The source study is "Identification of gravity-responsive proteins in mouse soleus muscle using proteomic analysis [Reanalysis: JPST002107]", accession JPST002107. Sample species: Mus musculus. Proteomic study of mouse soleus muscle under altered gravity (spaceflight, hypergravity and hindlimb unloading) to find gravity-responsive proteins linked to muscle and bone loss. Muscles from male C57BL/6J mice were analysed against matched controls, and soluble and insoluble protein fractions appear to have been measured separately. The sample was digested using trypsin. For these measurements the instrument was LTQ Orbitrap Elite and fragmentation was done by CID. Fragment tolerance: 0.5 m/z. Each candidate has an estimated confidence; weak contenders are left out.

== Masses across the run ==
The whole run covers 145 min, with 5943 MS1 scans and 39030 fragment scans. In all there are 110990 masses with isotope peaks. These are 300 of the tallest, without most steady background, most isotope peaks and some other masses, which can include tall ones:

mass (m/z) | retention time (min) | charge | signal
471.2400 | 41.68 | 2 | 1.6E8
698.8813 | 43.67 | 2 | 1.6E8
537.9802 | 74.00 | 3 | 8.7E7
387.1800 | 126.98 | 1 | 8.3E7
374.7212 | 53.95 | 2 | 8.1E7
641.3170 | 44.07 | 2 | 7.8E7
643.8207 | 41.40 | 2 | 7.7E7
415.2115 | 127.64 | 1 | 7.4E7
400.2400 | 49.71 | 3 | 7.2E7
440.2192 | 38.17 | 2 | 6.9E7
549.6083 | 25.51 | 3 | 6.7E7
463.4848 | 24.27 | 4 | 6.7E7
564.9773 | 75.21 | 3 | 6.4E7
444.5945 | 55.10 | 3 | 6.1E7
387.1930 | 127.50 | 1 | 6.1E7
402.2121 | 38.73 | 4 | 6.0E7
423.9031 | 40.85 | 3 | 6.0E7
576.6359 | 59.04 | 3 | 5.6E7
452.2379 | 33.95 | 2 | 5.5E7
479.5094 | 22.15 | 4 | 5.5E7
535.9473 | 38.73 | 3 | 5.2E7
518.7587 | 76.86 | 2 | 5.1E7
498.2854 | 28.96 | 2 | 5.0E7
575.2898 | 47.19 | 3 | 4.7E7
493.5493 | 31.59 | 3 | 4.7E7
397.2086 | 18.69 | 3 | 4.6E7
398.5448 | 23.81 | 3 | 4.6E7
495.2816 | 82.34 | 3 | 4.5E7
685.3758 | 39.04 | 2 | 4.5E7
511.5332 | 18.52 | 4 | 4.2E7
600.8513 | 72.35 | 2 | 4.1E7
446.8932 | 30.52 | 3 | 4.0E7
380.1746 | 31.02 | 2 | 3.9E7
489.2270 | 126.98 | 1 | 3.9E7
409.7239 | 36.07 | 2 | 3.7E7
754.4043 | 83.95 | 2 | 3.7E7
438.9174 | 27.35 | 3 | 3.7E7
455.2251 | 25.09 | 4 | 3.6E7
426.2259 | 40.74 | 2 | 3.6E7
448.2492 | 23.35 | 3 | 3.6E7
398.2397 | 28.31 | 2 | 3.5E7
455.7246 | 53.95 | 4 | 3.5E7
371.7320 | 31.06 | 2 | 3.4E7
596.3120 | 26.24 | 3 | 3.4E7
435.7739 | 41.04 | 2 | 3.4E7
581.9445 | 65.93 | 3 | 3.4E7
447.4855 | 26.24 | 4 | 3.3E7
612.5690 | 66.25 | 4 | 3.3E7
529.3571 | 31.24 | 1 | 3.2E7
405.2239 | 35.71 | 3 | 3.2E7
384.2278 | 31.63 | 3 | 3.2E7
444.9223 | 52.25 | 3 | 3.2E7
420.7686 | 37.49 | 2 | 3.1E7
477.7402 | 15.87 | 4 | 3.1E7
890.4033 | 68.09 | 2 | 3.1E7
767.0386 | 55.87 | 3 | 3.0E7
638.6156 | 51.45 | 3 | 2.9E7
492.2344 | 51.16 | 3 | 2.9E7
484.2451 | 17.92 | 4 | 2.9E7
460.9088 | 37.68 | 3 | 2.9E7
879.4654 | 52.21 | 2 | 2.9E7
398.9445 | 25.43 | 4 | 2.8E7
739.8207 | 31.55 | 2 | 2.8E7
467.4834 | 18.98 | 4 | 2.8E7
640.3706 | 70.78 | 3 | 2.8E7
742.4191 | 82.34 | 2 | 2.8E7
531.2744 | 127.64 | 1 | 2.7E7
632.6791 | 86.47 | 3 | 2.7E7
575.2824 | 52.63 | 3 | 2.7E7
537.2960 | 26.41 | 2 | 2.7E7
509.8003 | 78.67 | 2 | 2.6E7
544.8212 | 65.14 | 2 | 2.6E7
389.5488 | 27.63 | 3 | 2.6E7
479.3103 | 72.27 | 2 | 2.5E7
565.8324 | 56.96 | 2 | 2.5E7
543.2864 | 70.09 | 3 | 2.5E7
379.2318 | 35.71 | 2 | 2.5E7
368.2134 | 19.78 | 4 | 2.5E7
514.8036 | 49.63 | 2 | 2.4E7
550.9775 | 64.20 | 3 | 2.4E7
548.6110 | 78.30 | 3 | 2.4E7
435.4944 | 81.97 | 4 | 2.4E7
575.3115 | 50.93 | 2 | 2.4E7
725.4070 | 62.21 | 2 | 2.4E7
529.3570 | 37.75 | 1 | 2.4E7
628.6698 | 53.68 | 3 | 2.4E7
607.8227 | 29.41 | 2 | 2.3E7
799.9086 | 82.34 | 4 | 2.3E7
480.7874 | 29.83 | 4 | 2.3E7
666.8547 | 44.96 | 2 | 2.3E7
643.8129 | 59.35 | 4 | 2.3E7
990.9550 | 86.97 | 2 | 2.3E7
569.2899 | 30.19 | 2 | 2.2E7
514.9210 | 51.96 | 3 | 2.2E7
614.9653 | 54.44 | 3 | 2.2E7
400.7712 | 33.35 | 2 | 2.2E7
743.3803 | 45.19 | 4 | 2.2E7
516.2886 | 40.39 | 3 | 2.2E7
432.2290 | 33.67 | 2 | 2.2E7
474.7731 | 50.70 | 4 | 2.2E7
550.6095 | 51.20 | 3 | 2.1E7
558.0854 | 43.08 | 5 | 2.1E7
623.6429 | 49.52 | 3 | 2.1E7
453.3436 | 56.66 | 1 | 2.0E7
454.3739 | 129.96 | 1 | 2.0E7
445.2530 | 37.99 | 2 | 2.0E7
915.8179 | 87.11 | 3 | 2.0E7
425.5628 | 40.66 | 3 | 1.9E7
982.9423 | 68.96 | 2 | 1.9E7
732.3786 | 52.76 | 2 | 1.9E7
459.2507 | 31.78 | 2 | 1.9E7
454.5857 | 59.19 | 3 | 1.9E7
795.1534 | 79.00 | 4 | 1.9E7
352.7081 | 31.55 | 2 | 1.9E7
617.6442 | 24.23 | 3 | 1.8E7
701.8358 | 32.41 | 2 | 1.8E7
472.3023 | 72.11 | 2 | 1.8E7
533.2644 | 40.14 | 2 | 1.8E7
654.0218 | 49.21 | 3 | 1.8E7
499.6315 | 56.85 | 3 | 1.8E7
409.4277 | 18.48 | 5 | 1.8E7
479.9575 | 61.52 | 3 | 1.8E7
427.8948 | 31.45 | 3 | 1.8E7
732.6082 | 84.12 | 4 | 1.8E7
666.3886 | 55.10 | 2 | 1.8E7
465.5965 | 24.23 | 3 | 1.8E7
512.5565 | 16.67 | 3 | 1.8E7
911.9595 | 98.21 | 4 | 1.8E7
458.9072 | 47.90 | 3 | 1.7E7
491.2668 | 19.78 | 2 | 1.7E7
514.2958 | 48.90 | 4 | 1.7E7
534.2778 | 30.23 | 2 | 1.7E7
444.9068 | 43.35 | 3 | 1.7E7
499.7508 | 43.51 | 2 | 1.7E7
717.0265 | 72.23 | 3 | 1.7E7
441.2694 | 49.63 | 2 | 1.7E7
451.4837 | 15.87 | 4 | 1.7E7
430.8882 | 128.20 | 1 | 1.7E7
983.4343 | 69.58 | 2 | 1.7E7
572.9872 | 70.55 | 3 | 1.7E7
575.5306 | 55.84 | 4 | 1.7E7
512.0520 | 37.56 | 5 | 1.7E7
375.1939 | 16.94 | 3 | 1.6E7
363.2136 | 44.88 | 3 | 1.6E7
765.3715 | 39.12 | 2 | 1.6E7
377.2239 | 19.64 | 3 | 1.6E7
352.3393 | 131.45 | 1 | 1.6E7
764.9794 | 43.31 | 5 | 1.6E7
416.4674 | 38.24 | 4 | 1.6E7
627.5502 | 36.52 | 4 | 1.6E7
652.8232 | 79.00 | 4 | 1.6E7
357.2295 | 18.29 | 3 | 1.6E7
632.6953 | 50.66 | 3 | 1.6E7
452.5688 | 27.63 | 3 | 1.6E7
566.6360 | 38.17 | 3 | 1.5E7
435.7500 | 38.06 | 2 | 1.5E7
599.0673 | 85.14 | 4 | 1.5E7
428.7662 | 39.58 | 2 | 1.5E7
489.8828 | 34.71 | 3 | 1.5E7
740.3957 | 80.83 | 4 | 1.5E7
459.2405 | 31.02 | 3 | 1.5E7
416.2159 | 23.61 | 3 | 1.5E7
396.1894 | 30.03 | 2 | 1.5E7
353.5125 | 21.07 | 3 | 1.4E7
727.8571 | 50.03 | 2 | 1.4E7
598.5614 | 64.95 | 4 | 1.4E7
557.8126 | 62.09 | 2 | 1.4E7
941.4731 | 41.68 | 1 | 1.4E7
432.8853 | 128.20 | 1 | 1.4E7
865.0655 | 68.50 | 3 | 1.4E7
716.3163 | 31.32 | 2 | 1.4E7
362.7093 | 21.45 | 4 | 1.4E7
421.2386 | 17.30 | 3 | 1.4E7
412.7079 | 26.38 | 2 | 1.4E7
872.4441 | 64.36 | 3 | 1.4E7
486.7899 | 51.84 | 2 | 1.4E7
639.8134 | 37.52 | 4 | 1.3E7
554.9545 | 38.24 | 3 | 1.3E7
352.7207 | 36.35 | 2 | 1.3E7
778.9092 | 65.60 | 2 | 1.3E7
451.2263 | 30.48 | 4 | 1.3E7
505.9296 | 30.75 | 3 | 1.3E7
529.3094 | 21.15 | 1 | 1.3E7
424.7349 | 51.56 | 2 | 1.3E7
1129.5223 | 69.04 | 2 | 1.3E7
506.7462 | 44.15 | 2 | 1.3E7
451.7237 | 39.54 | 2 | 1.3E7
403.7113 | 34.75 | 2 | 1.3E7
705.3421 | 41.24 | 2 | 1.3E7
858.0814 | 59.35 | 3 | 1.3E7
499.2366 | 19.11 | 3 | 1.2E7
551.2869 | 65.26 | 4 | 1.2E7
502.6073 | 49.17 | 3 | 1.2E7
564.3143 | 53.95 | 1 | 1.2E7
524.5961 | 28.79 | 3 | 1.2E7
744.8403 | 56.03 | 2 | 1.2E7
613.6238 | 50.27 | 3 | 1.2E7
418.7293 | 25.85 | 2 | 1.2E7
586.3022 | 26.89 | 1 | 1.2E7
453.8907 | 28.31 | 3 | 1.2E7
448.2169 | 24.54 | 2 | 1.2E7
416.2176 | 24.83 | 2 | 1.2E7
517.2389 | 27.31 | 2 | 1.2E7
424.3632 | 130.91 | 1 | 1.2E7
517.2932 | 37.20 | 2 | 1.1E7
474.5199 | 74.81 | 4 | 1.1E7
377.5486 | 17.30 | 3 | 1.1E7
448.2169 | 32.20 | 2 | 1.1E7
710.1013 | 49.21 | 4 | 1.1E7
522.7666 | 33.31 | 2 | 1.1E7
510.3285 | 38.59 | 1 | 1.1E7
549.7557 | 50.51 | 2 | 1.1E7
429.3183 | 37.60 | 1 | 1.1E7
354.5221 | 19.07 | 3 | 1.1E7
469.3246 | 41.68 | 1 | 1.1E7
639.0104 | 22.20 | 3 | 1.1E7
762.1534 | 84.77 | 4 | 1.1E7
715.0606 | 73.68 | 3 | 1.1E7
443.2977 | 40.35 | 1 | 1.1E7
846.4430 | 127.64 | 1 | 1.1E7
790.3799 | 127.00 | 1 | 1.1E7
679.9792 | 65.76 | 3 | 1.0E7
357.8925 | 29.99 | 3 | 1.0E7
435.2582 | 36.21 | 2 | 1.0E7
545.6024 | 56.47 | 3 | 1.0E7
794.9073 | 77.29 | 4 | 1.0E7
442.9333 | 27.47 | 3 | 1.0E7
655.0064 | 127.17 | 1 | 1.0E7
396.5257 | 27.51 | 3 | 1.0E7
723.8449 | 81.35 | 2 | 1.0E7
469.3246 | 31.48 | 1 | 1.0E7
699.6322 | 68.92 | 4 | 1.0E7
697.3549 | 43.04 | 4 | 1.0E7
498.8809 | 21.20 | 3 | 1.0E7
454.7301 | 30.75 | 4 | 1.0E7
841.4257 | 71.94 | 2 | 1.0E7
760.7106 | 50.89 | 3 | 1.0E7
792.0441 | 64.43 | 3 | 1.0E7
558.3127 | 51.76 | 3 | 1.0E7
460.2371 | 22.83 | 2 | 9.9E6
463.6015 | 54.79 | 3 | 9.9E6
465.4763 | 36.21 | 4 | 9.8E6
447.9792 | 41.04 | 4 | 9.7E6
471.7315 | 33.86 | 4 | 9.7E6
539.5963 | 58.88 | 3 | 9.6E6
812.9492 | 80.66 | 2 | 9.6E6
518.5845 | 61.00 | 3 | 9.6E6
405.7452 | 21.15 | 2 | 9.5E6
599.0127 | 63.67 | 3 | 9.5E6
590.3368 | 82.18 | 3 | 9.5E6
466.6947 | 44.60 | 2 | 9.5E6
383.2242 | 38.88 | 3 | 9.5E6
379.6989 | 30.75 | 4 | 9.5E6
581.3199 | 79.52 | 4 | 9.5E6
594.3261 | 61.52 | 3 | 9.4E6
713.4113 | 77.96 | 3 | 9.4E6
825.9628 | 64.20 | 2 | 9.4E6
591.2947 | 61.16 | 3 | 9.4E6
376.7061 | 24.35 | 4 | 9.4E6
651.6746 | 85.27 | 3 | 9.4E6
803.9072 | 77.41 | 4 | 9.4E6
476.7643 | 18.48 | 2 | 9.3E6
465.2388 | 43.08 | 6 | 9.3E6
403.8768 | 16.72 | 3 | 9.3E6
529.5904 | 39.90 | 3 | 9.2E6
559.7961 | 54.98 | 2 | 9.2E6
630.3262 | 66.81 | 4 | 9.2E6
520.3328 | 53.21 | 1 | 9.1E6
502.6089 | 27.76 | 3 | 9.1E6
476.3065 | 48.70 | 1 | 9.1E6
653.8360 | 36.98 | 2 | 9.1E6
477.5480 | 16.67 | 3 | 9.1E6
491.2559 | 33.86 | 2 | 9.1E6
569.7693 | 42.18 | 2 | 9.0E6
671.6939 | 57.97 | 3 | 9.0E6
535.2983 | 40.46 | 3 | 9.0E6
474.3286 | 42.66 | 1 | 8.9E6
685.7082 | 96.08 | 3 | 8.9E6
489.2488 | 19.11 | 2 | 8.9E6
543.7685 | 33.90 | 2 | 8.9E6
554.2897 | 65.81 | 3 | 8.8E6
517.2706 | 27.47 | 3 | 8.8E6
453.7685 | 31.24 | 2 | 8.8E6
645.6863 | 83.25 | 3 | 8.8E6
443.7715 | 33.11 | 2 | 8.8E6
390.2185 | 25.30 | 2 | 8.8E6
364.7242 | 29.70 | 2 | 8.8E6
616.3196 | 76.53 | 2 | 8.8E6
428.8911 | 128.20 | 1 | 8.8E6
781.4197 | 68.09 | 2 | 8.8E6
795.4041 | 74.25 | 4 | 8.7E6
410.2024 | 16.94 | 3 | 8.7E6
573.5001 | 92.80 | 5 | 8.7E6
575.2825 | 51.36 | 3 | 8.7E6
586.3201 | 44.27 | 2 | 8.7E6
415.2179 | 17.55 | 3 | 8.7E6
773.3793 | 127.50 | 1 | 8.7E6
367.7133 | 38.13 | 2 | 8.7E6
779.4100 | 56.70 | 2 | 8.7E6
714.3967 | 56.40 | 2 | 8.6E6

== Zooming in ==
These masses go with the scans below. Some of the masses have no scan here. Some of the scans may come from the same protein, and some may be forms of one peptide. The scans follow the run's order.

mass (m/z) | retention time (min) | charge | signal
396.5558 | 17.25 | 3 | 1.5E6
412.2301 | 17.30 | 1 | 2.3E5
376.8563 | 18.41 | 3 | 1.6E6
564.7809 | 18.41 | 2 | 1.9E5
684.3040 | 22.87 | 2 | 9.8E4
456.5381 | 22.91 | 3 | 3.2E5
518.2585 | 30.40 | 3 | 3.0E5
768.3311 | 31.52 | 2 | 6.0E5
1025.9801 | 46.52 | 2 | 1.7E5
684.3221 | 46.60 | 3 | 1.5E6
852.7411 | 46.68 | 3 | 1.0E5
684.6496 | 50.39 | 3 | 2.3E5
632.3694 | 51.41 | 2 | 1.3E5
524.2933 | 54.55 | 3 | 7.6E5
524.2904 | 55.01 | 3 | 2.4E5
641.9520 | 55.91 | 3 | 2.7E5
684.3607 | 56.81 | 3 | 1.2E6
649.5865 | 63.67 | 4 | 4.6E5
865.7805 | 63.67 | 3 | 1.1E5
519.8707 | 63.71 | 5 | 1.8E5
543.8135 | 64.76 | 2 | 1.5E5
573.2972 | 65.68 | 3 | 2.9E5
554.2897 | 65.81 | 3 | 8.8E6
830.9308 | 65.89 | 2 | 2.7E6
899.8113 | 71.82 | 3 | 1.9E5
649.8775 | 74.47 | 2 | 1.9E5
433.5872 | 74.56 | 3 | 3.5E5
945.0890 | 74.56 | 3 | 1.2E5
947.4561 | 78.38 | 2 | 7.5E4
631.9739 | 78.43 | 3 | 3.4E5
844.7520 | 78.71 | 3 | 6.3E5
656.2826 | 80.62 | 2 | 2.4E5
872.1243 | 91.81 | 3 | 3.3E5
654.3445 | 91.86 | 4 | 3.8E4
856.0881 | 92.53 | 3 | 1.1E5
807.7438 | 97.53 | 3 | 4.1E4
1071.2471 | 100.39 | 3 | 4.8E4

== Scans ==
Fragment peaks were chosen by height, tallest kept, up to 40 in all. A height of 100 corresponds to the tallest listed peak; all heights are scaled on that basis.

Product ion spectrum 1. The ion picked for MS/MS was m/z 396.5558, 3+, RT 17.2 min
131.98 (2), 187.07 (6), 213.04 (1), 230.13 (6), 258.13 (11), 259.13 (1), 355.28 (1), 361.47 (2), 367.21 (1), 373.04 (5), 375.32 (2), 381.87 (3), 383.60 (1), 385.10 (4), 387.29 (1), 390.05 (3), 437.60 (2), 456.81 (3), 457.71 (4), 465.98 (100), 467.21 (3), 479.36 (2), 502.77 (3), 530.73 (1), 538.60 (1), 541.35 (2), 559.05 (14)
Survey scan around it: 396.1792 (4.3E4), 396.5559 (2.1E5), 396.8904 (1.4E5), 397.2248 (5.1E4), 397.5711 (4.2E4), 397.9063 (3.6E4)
Matched peaks:
  373.04 y3
  187.07 y3 2+
  559.05 y4
  465.98 y7 2+
  258.13 b2
  230.13 a2
Proposed peptide: EKEELE[Carbamidomethyl]LLK
Certainty: possible, 60%
Alternative assignments: something else (possible, 40%)

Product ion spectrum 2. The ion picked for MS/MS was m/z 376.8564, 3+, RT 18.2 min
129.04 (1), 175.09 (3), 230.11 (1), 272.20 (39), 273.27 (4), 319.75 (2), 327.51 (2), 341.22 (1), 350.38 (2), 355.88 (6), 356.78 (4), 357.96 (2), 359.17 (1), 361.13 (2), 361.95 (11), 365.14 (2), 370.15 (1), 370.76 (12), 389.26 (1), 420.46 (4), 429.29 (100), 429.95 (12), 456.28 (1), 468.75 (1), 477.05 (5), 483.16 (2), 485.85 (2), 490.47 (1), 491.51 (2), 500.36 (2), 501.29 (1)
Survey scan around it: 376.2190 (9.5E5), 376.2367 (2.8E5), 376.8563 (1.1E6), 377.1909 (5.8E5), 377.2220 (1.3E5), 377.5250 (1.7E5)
Matched peaks:
  175.09 y1
  272.20 y2
  361.95 y6 2+
  429.29 b7 2+
  370.76 parent-H2O 3+
Proposed peptide: LRHN[Deamidated]GYDPR
Certainty: probable, 85%
Alternative assignments: something else (unlikely, 15%)

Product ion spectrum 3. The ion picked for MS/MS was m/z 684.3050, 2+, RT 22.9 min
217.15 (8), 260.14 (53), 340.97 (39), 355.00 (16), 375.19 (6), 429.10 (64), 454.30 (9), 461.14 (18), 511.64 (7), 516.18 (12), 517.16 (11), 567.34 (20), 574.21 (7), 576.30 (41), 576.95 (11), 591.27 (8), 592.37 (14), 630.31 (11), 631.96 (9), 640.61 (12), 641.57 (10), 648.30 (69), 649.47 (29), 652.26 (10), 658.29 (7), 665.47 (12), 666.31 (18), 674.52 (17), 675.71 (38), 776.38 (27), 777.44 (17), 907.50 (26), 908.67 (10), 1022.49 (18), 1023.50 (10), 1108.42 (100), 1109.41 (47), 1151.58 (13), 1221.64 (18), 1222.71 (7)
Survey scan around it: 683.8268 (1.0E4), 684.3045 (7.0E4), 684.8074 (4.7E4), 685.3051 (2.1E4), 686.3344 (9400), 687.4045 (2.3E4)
Matched peaks:
  260.14 y2
  375.19 y3
  591.27 y5
  648.30 y6
  776.38 y7
  907.50 y8
  454.30 y8 2+
  1022.49 y9
  511.64 y9 2+
  1151.58 y10
  576.30 y10 2+
  217.15 b2
  461.14 b4
  592.37 b5
  1108.42 b10
  1221.64 b11
  630.31 y6-H2O
  567.34 y10-H2O 2+
  631.96 y11-H2O 2+
  574.21 b5-H2O
  675.71 parent-H2O 2+
  649.47 y6 isotope
  777.44 y7 isotope
  908.67 y8 isotope
  1023.50 y9 isotope
  1109.41 b10 isotope
  1222.71 b11 isotope
Proposed peptide: SEEDMKGSEDLK
Certainty: confident, 99%

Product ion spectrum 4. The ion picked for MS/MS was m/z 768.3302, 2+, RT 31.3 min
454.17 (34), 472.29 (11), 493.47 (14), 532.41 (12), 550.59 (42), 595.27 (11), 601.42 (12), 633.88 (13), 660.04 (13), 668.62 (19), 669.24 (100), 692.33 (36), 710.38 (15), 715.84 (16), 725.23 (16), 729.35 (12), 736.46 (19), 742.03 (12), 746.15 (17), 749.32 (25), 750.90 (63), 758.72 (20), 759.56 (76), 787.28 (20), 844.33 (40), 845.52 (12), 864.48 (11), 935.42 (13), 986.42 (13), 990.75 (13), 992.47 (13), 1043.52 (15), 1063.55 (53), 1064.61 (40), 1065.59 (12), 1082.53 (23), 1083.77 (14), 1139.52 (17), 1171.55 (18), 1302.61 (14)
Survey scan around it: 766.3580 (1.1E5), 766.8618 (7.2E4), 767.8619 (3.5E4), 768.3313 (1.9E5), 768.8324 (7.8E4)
Matched peaks:
  692.33 y7
  935.42 y10
  1082.53 y11
  454.17 b4
  601.42 b5
  729.35 b7
  844.33 b8
  1043.52 b10
  1171.55 b12
  1302.61 b13
  759.56 parent-H2O 2+
  845.52 b8 isotope
Proposed peptide: [Carbamidomethyl]-HSGDFGADAQGAMSK
Certainty: possible, 50%
Alternative assignments: H[Carbamidomethyl]SGDFGADAQGAMSK (unlikely, 10%); HSGD[Carbamidomethyl]FGADAQGAMSK (unlikely, 10%); something else (unlikely, 30%)
Too few site-determining ions to place the modification firmly.

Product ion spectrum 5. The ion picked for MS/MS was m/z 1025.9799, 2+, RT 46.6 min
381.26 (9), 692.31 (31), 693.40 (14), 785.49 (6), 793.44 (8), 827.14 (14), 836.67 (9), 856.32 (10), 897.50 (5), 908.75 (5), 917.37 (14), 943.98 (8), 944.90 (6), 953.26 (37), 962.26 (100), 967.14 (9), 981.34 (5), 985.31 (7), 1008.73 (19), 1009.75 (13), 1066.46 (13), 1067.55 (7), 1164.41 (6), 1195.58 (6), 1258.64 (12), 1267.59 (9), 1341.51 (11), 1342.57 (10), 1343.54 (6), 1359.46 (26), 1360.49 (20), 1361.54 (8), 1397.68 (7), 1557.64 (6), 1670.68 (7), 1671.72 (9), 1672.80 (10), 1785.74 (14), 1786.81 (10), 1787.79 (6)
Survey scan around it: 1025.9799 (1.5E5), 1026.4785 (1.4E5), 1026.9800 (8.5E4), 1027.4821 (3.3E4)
Matched peaks:
  381.26 y3
  692.31 y6
  793.44 y7
  1066.46 y9
  1195.58 y10
  1397.68 y12
  1671.72 y14
  836.67 y14 2+
  1785.74 y15
  962.26 y16 2+
  785.49 b6
  856.32 b7
  985.31 b8
  1258.64 b10
  1359.46 b11
  1670.68 b14
  917.37 b15 2+
  1341.51 b11-H2O
  953.26 b16 2+ or y16-H2O 2+
  693.40 y6 isotope
  1067.55 y9 isotope
  1360.49 b11 isotope
  1672.80 y14 isotope
  1786.81 y15 isotope
Proposed peptide: KHNNC[Carbamidomethyl]MAEC[Carbamidomethyl]LTPTIYAK
Certainty: confident, 99%

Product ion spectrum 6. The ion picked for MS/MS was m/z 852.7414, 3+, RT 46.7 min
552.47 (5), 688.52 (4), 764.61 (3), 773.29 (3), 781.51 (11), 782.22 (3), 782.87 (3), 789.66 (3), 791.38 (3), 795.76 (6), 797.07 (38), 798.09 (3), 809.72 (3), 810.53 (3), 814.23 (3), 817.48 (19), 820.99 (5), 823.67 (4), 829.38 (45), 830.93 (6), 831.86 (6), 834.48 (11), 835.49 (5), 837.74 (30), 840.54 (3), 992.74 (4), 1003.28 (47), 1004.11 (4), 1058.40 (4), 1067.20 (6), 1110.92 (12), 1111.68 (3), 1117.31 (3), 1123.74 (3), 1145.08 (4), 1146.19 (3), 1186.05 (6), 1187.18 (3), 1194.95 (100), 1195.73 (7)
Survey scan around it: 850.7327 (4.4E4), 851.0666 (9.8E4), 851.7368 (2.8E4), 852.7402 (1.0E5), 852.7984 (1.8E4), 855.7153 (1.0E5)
Matched peaks:
  1003.28 y19 2+
  1067.20 y20 2+
  1110.92 y21 2+
  1194.95 y23 2+
  829.38 y24 3+
  552.47 b6
  782.87 b16 2+
  797.07 y23 3+ or y15 2+
Proposed peptide: APPASQPAQDGGRSEDVEVQFSAGR
Certainty: probable, 90%

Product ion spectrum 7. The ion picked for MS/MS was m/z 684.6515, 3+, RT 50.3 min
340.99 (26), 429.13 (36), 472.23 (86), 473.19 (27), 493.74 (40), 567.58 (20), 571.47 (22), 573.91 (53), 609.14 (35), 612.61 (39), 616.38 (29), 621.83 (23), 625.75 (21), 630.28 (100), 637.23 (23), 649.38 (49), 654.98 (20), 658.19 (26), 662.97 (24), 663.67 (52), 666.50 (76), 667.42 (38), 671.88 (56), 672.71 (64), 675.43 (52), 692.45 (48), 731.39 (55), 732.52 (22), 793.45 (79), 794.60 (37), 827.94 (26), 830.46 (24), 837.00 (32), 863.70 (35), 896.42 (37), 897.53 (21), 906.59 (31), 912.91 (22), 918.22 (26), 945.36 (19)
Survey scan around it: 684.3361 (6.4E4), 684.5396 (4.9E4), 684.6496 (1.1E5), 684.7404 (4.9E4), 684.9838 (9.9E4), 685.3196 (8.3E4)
Matched peaks:
  692.45 y6
  793.45 y7
  906.59 y8
  429.13 b7 2+
  493.74 b8 2+
  573.91 b9 2+
  630.28 b10 2+
  918.22 b15 2+
  612.61 b15 3+
  637.23 b5-H2O
  794.60 y7 isotope
Proposed peptide: KHNN[Deamidated]C[Carbamidomethyl]MAEC[Carbamidomethyl]LTPTIYAK
Certainty: possible, 55%
Alternative assignments: KHN[Deamidated]NC[Carbamidomethyl]MAEC[Carbamidomethyl]LTPTIYAK (unlikely, 35%)
Too few site-determining ions to place the modification firmly.

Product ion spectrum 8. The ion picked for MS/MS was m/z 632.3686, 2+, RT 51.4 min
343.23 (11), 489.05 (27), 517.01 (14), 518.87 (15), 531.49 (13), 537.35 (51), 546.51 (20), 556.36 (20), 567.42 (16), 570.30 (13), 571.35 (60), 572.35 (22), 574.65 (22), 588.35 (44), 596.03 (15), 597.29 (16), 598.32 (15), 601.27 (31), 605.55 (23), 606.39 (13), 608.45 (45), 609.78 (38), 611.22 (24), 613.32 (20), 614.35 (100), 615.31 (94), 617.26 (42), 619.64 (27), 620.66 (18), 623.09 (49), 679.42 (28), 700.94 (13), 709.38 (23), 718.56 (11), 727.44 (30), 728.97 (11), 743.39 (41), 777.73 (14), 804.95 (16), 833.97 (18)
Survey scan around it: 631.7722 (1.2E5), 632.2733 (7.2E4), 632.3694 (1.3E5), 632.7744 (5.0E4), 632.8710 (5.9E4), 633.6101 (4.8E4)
Matched peaks:
  343.23 y3
  537.35 y5
  608.45 y6
  679.42 y7
  727.44 b8
  567.42 b6-H2O
  709.38 b8-H2O
  623.09 parent-H2O 2+
Proposed peptide: AALESIAAPPPVK
Certainty: likely, 65%
Alternative assignments: something else (unlikely, 35%)

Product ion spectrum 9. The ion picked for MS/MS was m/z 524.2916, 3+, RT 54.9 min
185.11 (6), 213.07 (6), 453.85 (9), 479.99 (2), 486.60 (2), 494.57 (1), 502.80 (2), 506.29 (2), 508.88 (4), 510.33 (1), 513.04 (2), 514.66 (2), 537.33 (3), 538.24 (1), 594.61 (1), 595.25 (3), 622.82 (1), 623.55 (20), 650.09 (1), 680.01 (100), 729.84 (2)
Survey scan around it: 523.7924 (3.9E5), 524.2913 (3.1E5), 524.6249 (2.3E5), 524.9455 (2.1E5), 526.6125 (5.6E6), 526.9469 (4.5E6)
Matched peaks:
  537.33 y9 2+
  623.55 y11 2+
  680.01 y12 2+
  453.85 y12 3+
  729.84 y13 2+
  213.07 b2
  185.11 a2
Proposed peptide: LVLGDN[Deamidated]SLAIRENR
Certainty: unlikely, 20%
Alternative assignments: LVLGDNSLAIREN[Deamidated]R (unlikely, 20%); something else (possible, 60%)
Too few site-determining ions to place the modification firmly.

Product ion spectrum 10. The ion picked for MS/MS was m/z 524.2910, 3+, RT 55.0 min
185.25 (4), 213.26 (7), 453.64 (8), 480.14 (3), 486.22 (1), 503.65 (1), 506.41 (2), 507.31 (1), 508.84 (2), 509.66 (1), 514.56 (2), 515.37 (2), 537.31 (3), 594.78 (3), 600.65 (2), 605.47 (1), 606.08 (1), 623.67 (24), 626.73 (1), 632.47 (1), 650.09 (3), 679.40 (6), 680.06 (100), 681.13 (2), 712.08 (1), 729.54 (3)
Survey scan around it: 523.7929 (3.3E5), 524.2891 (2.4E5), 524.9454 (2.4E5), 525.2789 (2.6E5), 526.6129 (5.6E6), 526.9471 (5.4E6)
Matched peaks:
  537.31 y9 2+
  594.78 y10 2+
  623.67 y11 2+
  680.06 y12 2+
  453.64 y12 3+
  729.54 y13 2+
  213.26 b2
  185.25 a2
Proposed peptide: LVLGDNSLAIREN[Deamidated]R
Certainty: possible, 60%
Alternative assignments: LVLGDN[Deamidated]SLAIRENR (unlikely, 20%); something else (unlikely, 20%)
Too few site-determining ions to place the modification firmly.

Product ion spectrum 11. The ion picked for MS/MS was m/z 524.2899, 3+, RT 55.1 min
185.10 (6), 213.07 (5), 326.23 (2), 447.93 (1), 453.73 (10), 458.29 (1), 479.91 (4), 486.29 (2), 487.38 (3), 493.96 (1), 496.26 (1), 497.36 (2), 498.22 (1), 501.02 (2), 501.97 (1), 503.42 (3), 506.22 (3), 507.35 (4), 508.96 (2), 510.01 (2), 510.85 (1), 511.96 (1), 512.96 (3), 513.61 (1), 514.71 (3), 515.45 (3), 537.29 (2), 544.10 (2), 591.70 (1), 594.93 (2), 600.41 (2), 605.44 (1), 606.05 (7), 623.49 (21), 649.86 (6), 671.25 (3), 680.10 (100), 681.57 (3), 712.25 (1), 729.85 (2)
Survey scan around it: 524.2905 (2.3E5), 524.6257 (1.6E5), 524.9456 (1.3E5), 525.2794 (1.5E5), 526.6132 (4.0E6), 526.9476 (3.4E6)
Matched peaks:
  537.29 y9 2+
  594.93 y10 2+
  623.49 y11 2+
  680.10 y12 2+
  453.73 y12 3+
  213.07 b2
  185.10 a2
Proposed peptide: LVLGDNSLAIREN[Deamidated]R
Certainty: unlikely, 20%
Alternative assignments: LVLGDN[Deamidated]SLAIRENR (unlikely, 15%); something else (likely, 65%)
Too few site-determining ions to place the modification firmly.

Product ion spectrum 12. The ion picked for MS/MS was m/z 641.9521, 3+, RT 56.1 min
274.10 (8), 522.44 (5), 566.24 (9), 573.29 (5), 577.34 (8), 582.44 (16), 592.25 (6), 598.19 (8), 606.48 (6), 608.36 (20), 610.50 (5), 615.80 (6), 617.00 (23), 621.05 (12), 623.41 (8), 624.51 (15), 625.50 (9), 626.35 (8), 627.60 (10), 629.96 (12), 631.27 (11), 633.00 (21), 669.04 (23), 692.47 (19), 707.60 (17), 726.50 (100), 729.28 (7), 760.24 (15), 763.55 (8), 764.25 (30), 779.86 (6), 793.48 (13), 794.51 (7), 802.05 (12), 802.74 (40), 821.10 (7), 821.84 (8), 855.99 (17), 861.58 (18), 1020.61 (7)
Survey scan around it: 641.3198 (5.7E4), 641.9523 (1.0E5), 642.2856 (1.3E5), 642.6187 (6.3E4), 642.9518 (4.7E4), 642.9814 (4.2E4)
Matched peaks:
  692.47 y6
  793.48 y7
  598.19 y10 2+
  779.86 y13 2+
  729.28 b6
  566.24 b9 2+
  617.00 b10 2+
  577.34 y5-H2O
  763.55 b13-H2O 2+
  794.51 y7 isotope
Proposed peptide: HN[Deamidated]NC[Carbamidomethyl]MAEC[Carbamidomethyl]LTPTIYAK
Certainty: unlikely, 20%
Alternative assignments: HNN[Deamidated]C[Carbamidomethyl]MAEC[Carbamidomethyl]LTPTIYAK (unlikely, 15%); something else (likely, 65%)
Too few site-determining ions to place the modification firmly.

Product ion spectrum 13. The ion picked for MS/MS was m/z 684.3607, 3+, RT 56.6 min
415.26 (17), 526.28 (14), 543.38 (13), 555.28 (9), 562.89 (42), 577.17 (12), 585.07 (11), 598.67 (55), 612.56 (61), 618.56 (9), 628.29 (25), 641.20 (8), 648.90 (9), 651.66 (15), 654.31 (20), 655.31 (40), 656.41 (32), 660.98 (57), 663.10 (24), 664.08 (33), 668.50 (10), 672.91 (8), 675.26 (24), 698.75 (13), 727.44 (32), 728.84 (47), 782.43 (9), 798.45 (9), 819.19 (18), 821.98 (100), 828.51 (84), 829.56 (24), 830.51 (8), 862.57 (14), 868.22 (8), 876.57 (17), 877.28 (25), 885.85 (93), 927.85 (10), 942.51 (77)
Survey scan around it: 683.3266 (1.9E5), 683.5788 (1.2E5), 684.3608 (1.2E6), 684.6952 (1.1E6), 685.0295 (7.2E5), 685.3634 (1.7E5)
Matched peaks:
  415.26 y5
  543.38 y6
  727.44 y8
  828.51 y9
  664.08 y13 2+
  728.84 y14 2+
  885.85 y16 2+
  660.98 y18 3+
  562.89 b9 2+
  612.56 b10 2+
  663.10 b11 2+
  698.75 b12 2+
  819.19 b14 2+
  526.28 y6-NH3
  829.56 y9 isotope
Proposed peptide: APIQWEERNVTAIQGPGGK
Certainty: confident, 99%

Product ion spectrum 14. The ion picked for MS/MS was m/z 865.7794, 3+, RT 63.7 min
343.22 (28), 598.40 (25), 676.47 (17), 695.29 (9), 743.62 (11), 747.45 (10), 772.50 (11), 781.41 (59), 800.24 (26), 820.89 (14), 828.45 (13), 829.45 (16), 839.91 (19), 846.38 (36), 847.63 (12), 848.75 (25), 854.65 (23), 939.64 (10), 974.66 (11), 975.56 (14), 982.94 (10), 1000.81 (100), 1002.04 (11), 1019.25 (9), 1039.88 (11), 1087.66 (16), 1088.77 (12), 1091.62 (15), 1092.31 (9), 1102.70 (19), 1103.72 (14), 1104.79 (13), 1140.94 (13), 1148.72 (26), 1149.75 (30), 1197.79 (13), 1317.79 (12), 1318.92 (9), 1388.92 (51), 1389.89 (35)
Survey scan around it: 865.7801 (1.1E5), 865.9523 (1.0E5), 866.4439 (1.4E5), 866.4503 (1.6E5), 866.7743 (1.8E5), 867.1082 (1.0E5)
Matched peaks:
  939.64 y8
  1102.70 y9
  1148.72 y19 2+
  747.45 b12 2+
  1087.66 b17 2+
  1103.72 y9 isotope
Proposed peptide: IWDTTQKEHLLKYEYQPFAGK
Certainty: probable, 90%

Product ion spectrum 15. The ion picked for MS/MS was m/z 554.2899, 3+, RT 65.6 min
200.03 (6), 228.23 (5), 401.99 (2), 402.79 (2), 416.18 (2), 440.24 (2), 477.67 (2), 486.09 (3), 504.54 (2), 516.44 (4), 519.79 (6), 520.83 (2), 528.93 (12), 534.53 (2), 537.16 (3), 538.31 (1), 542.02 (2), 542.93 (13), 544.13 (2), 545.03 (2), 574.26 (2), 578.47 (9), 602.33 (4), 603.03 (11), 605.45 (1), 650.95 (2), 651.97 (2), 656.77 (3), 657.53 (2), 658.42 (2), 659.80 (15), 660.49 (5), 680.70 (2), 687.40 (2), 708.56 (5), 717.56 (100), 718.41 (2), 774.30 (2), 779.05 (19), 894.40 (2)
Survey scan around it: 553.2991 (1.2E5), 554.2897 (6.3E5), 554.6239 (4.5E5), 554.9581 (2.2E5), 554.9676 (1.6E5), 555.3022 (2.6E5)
Matched peaks:
  528.93 y10 2+
  578.47 y11 2+
  659.80 y12 2+
  717.56 y13 2+
  516.44 y14 3+
  228.23 b2
  519.79 y10-H2O 2+
  200.03 a2
Proposed peptide: NLDYVATSIHEAVTK
Certainty: probable, 90%

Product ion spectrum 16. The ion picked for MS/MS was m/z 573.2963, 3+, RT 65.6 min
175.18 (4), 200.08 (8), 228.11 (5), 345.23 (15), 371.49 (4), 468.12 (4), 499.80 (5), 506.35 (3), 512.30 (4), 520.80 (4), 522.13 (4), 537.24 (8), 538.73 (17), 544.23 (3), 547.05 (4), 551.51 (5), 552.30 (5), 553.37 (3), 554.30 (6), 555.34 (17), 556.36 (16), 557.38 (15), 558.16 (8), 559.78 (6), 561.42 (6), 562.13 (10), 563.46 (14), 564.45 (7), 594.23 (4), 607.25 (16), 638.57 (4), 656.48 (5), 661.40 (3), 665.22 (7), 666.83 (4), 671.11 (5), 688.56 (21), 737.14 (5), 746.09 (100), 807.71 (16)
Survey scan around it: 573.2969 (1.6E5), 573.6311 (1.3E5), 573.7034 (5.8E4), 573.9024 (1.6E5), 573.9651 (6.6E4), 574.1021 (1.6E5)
Compared with scan 15, this peptide measures about 57.02 Da heavier. Shared peaks include that scan's b2. Moved by the same mass, divided by the ion's charge: that scan's y11 2+ to 607.25, y12 2+ to 688.56, y13 2+ to 746.09.
Matched peaks:
  607.25 y11 2+
  688.56 y12 2+
  746.09 y13 2+
  228.11 b2
  506.35 b4
  200.08 a2
Proposed peptide: NLDYVATSIH[Carbamidomethyl]EAVTK
Certainty: possible, 55%
Alternative assignments: NLDYVATSIHE[Carbamidomethyl]AVTK (unlikely, 15%); something else (unlikely, 30%)
Too few site-determining ions to place the modification firmly.

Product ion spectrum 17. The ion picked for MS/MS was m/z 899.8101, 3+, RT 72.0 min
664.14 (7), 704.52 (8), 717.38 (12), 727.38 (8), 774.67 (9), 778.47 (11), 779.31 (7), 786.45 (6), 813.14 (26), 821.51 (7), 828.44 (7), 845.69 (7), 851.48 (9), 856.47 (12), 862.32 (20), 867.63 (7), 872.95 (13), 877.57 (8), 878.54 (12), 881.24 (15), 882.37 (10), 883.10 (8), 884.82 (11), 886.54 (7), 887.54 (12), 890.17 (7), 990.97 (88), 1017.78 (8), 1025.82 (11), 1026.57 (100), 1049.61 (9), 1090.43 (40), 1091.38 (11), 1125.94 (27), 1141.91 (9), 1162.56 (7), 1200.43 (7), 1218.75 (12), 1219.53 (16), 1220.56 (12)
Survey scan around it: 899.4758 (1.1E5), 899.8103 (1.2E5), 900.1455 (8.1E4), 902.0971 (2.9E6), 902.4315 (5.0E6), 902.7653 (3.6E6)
Matched peaks:
  727.38 y8
  664.14 y13 2+
  821.51 y15 2+
  990.97 y18 2+
  1090.43 y20 2+
  1125.94 y21 2+
  717.38 b7
  1141.91 b20 2+
  786.45 a8
  774.67 y22 3+ or b21-H2O 3+
  1218.75 y23 2+ or b22 2+
Proposed peptide: IFDAAKAPIQWEERNVTAIQGPGGK picked at isotope +1
Certainty: possible, 60%
Alternative assignments: IFDAAKAPIQWEERN[Deamidated]VTAIQGPGGK (unlikely, 15%); IFDAAKAPIQ[Deamidated]WEERNVTAIQGPGGK (unlikely, 10%)

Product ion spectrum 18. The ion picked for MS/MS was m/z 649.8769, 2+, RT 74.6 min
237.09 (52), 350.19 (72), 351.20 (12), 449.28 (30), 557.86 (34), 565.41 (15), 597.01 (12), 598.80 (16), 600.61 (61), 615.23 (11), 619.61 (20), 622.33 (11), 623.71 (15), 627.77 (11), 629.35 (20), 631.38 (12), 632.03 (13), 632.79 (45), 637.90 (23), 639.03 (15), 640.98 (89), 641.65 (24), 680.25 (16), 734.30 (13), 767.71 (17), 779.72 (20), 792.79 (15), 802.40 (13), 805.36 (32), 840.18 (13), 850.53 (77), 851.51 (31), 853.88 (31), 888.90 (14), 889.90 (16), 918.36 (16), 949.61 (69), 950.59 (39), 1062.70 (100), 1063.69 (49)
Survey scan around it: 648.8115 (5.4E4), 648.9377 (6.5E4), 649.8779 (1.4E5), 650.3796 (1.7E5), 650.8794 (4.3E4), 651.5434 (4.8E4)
Matched peaks:
  565.41 y5
  680.25 y6
  850.53 y8
  949.61 y9
  1062.70 y10
  600.61 y11 2+
  237.09 b2
  350.19 b3
  449.28 b4
  619.61 b6
  734.30 b7
  640.98 parent-H2O 2+
  351.20 b3 isotope
  851.51 y8 isotope
  950.59 y9 isotope
  1063.69 y10 isotope
Proposed peptide: VHLVGIDIFTGK
Certainty: confident, 99%

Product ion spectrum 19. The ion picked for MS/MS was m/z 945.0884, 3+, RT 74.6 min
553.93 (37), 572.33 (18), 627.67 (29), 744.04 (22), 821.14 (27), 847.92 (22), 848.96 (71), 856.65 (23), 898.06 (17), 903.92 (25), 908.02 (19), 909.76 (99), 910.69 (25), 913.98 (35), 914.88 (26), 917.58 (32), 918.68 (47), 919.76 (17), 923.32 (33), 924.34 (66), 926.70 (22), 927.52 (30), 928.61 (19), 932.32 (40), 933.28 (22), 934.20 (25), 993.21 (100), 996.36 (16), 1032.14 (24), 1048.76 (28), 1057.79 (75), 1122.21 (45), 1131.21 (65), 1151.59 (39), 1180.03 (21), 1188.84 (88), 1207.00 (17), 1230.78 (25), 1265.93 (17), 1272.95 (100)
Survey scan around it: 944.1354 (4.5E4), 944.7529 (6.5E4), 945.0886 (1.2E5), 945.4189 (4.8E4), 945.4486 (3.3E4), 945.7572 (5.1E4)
Matched peaks:
  553.93 y9 2+
  821.14 y15 2+
  856.65 y16 2+
  913.98 y17 2+
  993.21 y19 2+
  1057.79 y20 2+
  1131.21 y21 2+
  1188.84 y22 2+
  1265.93 b24 2+
  932.32 b8-H2O
  903.92 b18-H2O 2+
  933.28 b8-H2O isotope
Proposed peptide: [Carbamyl]-ADDLDFETGDAGASATFPM[Oxidation]QC[Carbamidomethyl]SALRK
Certainty: unlikely, 35%
Alternative assignments: something else (likely, 65%)

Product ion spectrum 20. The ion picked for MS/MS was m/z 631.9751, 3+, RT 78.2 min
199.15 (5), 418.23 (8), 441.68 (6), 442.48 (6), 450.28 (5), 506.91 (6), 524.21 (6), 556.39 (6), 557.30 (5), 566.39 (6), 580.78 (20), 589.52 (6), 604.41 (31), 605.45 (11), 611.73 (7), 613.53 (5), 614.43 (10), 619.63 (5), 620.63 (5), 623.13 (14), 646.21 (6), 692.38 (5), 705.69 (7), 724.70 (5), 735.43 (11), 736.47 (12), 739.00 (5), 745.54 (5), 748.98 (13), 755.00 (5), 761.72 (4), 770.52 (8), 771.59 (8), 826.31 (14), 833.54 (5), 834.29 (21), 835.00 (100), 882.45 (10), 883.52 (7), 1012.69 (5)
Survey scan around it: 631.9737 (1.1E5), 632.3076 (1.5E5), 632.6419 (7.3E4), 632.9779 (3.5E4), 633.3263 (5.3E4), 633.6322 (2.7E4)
Matched peaks:
  418.23 y3
  604.41 y4
  735.43 y5
  882.45 y6
  770.52 y11 2+
  834.29 y12 2+
  442.48 b7 2+
  1012.69 b8
  580.78 b9 2+
  739.00 b11 2+
  199.15 a2
  605.45 y4 isotope
Proposed peptide: LIQERGWEFMWNER
Certainty: confident, 99%

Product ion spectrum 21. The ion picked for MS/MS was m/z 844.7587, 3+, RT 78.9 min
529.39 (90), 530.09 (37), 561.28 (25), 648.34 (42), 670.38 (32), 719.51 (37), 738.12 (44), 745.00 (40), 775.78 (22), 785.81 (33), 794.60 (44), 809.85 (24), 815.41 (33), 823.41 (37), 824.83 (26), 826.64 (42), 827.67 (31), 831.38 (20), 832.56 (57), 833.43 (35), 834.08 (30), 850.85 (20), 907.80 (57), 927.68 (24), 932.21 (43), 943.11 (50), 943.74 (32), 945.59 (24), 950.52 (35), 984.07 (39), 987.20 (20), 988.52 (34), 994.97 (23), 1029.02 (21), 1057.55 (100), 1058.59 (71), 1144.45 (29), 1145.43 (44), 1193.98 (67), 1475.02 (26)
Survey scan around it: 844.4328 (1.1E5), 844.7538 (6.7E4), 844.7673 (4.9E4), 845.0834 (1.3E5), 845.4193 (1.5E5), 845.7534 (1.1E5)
Matched peaks: none made
Proposed peptide: unassigned

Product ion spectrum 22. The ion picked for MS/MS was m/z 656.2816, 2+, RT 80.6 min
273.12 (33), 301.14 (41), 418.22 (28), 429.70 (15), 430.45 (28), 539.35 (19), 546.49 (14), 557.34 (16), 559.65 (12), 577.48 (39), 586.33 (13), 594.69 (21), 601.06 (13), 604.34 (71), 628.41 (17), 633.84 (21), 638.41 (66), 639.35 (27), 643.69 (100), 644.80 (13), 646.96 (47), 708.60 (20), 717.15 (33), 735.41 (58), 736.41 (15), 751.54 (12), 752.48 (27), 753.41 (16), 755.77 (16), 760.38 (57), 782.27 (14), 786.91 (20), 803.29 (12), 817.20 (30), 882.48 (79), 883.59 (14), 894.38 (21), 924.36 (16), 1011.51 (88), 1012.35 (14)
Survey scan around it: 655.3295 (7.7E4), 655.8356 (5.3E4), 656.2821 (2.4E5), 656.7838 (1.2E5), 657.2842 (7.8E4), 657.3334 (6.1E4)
Against scan 20, the neutral mass is about 582.35 Da lighter. The peaks in common include that scan's y3, y4, y5 and y6. Moved by the same mass: that scan's b8 to 430.45 (b3 here).
Matched peaks:
  418.22 y3
  604.34 y4
  735.41 y5
  882.48 y6
  1011.51 y7
  301.14 b2
  430.45 b3
  577.48 b4
  894.38 b6
  586.33 y4-H2O
  273.12 a2
  646.96 parent-H2O 2+
  736.41 y5 isotope
  883.59 y6 isotope
  1012.35 y7 isotope
Proposed peptide: [Carbamidomethyl]-GWEFMWNER
Certainty: likely, 70%
Alternative assignments: something else (unlikely, 30%)

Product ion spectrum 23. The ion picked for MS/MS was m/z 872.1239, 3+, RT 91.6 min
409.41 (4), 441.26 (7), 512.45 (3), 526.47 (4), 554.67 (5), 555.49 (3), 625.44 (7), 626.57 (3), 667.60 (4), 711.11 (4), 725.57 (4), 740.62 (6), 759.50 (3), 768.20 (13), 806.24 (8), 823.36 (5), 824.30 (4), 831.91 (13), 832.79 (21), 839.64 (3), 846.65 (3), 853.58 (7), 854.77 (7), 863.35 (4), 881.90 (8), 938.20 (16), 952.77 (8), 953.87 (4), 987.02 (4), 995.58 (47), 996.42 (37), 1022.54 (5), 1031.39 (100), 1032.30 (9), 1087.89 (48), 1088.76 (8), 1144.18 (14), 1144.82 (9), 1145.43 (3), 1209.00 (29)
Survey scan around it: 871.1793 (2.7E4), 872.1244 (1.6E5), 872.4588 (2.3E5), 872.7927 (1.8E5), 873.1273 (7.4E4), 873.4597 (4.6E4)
Matched peaks:
  667.60 y11 2+
  711.11 y12 2+
  768.20 y13 2+
  831.91 y14 2+
  881.90 y15 2+
  938.20 y16 2+
  995.58 y17 2+
  1031.39 y18 2+
  1087.89 y19 2+
  1144.18 y20 2+
  1209.00 y21 2+
  441.26 b4
  554.67 b5
  625.44 b6
  740.62 b7
  853.58 b8
  952.77 b9
  806.24 b15 2+
  526.47 a5
  626.57 b6 isotope
  953.87 b9 isotope
Proposed peptide: VVELLADIVQNSSLEDSQIEKER
Certainty: confident, 99%

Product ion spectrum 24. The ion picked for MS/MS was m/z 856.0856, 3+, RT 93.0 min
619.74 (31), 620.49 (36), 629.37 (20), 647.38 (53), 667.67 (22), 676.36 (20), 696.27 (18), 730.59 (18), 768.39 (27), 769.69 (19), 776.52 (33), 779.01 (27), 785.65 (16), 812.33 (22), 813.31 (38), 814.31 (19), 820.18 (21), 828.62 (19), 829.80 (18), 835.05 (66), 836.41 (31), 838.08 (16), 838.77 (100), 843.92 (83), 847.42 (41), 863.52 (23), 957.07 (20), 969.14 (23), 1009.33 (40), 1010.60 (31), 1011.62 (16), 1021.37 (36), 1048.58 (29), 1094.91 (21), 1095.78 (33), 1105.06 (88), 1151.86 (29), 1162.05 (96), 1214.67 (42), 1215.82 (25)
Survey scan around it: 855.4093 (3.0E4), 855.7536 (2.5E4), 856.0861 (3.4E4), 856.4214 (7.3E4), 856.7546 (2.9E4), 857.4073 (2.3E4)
Matched peaks:
  629.37 y6
  776.52 y7
  863.52 y8
  1010.60 y9
  1214.67 y11
  619.74 b11 2+
  676.36 b12 2+
  1011.62 y9 isotope
  1215.82 y11 isotope
Proposed peptide: TPGTWSHITEQIGM[Oxidation]FSFTGLNPK picked at isotope +1
Certainty: likely, 80%
Alternative assignments: something else (unlikely, 20%)

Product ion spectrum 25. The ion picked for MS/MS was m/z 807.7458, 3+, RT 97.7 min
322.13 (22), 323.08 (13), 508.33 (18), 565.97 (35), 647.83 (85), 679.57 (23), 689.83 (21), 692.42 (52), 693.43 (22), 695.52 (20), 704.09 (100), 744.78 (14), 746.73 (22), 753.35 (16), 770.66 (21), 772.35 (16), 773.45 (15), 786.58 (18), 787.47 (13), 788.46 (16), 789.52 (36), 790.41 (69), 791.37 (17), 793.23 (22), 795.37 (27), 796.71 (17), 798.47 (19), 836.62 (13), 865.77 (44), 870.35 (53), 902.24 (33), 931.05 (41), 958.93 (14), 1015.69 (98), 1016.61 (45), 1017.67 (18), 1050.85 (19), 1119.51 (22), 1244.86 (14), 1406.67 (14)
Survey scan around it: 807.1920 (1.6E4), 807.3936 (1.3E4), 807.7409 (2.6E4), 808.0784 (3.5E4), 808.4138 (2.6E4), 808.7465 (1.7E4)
Matched peaks:
  322.13 y2
  692.42 y6
  1015.69 y9
  508.33 y9 2+
  790.41 y13 2+
  1119.51 y19 2+
  746.73 y19 3+
  565.97 b10 2+
  1406.67 b12
  704.09 b12 2+
  865.77 b15 2+
  1050.85 b19 2+
  788.46 y7-NH3
  693.43 y6 isotope
  1016.61 y9 isotope
Proposed peptide: IANDNSLNHEYLPILGLAEFR and a sodium ion in place of a proton (+21.982 Da), position not fixed by the fragments
Certainty: possible, 40%
Alternative assignments: something else (possible, 60%)

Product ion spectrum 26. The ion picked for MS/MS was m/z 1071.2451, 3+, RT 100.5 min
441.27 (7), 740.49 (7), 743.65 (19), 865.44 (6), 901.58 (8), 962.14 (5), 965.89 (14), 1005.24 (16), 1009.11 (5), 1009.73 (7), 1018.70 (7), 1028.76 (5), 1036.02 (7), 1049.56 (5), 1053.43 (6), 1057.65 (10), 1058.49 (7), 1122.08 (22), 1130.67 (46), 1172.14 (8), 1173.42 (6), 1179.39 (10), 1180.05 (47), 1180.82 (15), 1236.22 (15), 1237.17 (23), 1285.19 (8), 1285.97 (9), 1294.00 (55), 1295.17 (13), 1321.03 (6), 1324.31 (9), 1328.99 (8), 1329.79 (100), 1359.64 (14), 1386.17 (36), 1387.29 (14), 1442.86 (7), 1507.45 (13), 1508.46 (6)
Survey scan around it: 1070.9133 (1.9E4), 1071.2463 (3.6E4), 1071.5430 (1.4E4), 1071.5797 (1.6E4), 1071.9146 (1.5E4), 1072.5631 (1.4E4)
Compared with scan 23, this peptide measures about 597.36 Da heavier. Recurring here: that scan's b4 and b7. Shifted by that mass, divided by the ion's charge: scan 23's y11 2+ to 965.89 (y16 2+ here), y14 2+ to 1130.67 (y19 2+ here), y17 2+ to 1294.00 (y22 2+ here), y18 2+ to 1329.79 (y23 2+ here), y19 2+ to 1386.17 (y24 2+ here).
Matched peaks:
  1028.76 y8
  743.65 y12 2+
  865.44 y14 2+
  965.89 y16 2+
  1009.11 y17 2+
  1130.67 y19 2+
  1180.05 y20 2+
  1294.00 y22 2+
  1329.79 y23 2+
  1386.17 y24 2+
  1442.86 y25 2+
  1507.45 y26 2+
  1005.24 y26 3+
  441.27 b4
  740.49 b7
  1057.65 y18-H2O 2+
  1285.19 y22-H2O 2+
Proposed peptide: VVELLADIVQN[Deamidated]SSLEDSQIEKERDVILR
Certainty: possible, 50%
Alternative assignments: VVELLADIVQ[Deamidated]NSSLEDSQIEKERDVILR (unlikely, 25%); VVELLADIVQNSSLEDSQ[Deamidated]IEKERDVILR (unlikely, 5%); something else (unlikely, 20%)
Too few site-determining ions to place the modification firmly.

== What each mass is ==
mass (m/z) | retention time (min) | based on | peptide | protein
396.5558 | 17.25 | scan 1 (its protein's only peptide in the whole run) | EKEELE[Carbamidomethyl]LLK (uncertain) | Letm1, if the peptide is right (rests on one peptide)
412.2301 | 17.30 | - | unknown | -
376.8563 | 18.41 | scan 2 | LRHN[Deamidated]GYDPR | Ckmt2
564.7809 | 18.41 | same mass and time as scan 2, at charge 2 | LRHN[Deamidated]GYDPR | Ckmt2
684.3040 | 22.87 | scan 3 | SEEDMKGSEDLK | Mb
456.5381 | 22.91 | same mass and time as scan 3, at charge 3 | SEEDMKGSEDLK | Mb
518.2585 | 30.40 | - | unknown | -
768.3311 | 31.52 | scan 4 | [Carbamidomethyl]-HSGDFGADAQGAMSK (only a guess) | Mb, if the peptide is right
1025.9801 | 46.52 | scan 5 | KHNNC[Carbamidomethyl]MAEC[Carbamidomethyl]LTPTIYAK | Ckmt2
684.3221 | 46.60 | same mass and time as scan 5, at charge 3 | KHNNC[Carbamidomethyl]MAEC[Carbamidomethyl]LTPTIYAK | Ckmt2
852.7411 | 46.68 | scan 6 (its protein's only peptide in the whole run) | APPASQPAQDGGRSEDVEVQFSAGR | Carnmt1 (rests on one peptide)
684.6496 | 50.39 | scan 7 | KHNN[Deamidated]C[Carbamidomethyl]MAEC[Carbamidomethyl]LTPTIYAK (site uncertain) | Ckmt2
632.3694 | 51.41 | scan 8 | AALESIAAPPPVK (uncertain) | Pm20d2, if the peptide is right
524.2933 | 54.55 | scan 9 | LVLGDN[Deamidated]SLAIRENR (only a guess) | Got1, if the peptide is right
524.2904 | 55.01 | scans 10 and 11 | LVLGDNSLAIREN[Deamidated]R (site uncertain) | Got1
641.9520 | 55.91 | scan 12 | HN[Deamidated]NC[Carbamidomethyl]MAEC[Carbamidomethyl]LTPTIYAK (only a guess) | Ckmt2, if the peptide is right
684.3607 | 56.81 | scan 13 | APIQWEERNVTAIQGPGGK | Idh3a
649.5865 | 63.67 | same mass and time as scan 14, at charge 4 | IWDTTQKEHLLKYEYQPFAGK | Wdr1
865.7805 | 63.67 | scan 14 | IWDTTQKEHLLKYEYQPFAGK | Wdr1
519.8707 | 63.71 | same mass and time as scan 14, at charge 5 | IWDTTQKEHLLKYEYQPFAGK | Wdr1
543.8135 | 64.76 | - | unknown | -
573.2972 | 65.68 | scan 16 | NLDYVATSIH[Carbamidomethyl]EAVTK (uncertain) | Got1, if the peptide is right
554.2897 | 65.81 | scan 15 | NLDYVATSIHEAVTK | Got1
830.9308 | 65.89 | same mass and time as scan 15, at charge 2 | NLDYVATSIHEAVTK | Got1
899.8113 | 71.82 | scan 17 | IFDAAKAPIQWEERNVTAIQGPGGK picked at isotope +1 (modification uncertain) | Idh3a
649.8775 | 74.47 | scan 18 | VHLVGIDIFTGK | Ptms (or a close relative)
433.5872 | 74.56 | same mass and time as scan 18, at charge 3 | VHLVGIDIFTGK | Ptms (or a close relative)
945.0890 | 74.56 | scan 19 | [Carbamyl]-ADDLDFETGDAGASATFPM[Oxidation]QC[Carbamidomethyl]SALRK (only a guess) | Ptms, if the peptide is right
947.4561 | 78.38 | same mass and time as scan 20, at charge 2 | LIQERGWEFMWNER | Ckmt2 (or a close relative)
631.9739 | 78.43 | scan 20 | LIQERGWEFMWNER | Ckmt2 (or a close relative)
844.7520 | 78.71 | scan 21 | unknown | -
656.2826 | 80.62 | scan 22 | [Carbamidomethyl]-GWEFMWNER (uncertain) | Ckmt2 (or a close relative), if the peptide is right
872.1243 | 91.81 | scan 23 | VVELLADIVQNSSLEDSQIEKER | Uqcrc1
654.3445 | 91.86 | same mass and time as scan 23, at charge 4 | VVELLADIVQNSSLEDSQIEKER | Uqcrc1
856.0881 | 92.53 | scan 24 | TPGTWSHITEQIGM[Oxidation]FSFTGLNPK picked at isotope +1 (uncertain) | Got1, if the peptide is right
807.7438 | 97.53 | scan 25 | IANDNSLNHEYLPILGLAEFR, carrying a sodium ion in place of a proton (+21.982 Da) at an undetermined site (only a guess) | Got1, if the peptide is right
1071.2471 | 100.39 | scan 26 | VVELLADIVQN[Deamidated]SSLEDSQIEKERDVILR (site uncertain) | Uqcrc1

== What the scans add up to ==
- Scans 2, 5, 7 and 20: 3 peptides of Creatine kinase S-type, mitochondrial (Ckmt2, Q6P8J7). These scans cover residues 59-75, 129-137 and 297-310 of its 419 residues. 1 of the peptides could also come from a close relative. Scans 12 and 22 may belong here too.
- Scans 10 and 15: 2 peptides of Aspartate aminotransferase, cytoplasmic (Got1, P05201). These scans cover residues 87-100 and 397-411 of its 413 residues. Scans 9, 11, 16, 24 and 25 may belong here too.
- Scans 13 and 17: 2 peptides of Isocitrate dehydrogenase [NAD] subunit alpha, mitochondrial (Idh3a, Q9D6R2). These scans cover residues 53-77 of its 366 residues.
- Scans 23 and 26: 2 peptides of Cytochrome b-c1 complex subunit 1, mitochondrial (Uqcrc1, Q9CZ13). These scans cover residues 143-170 of its 480 residues.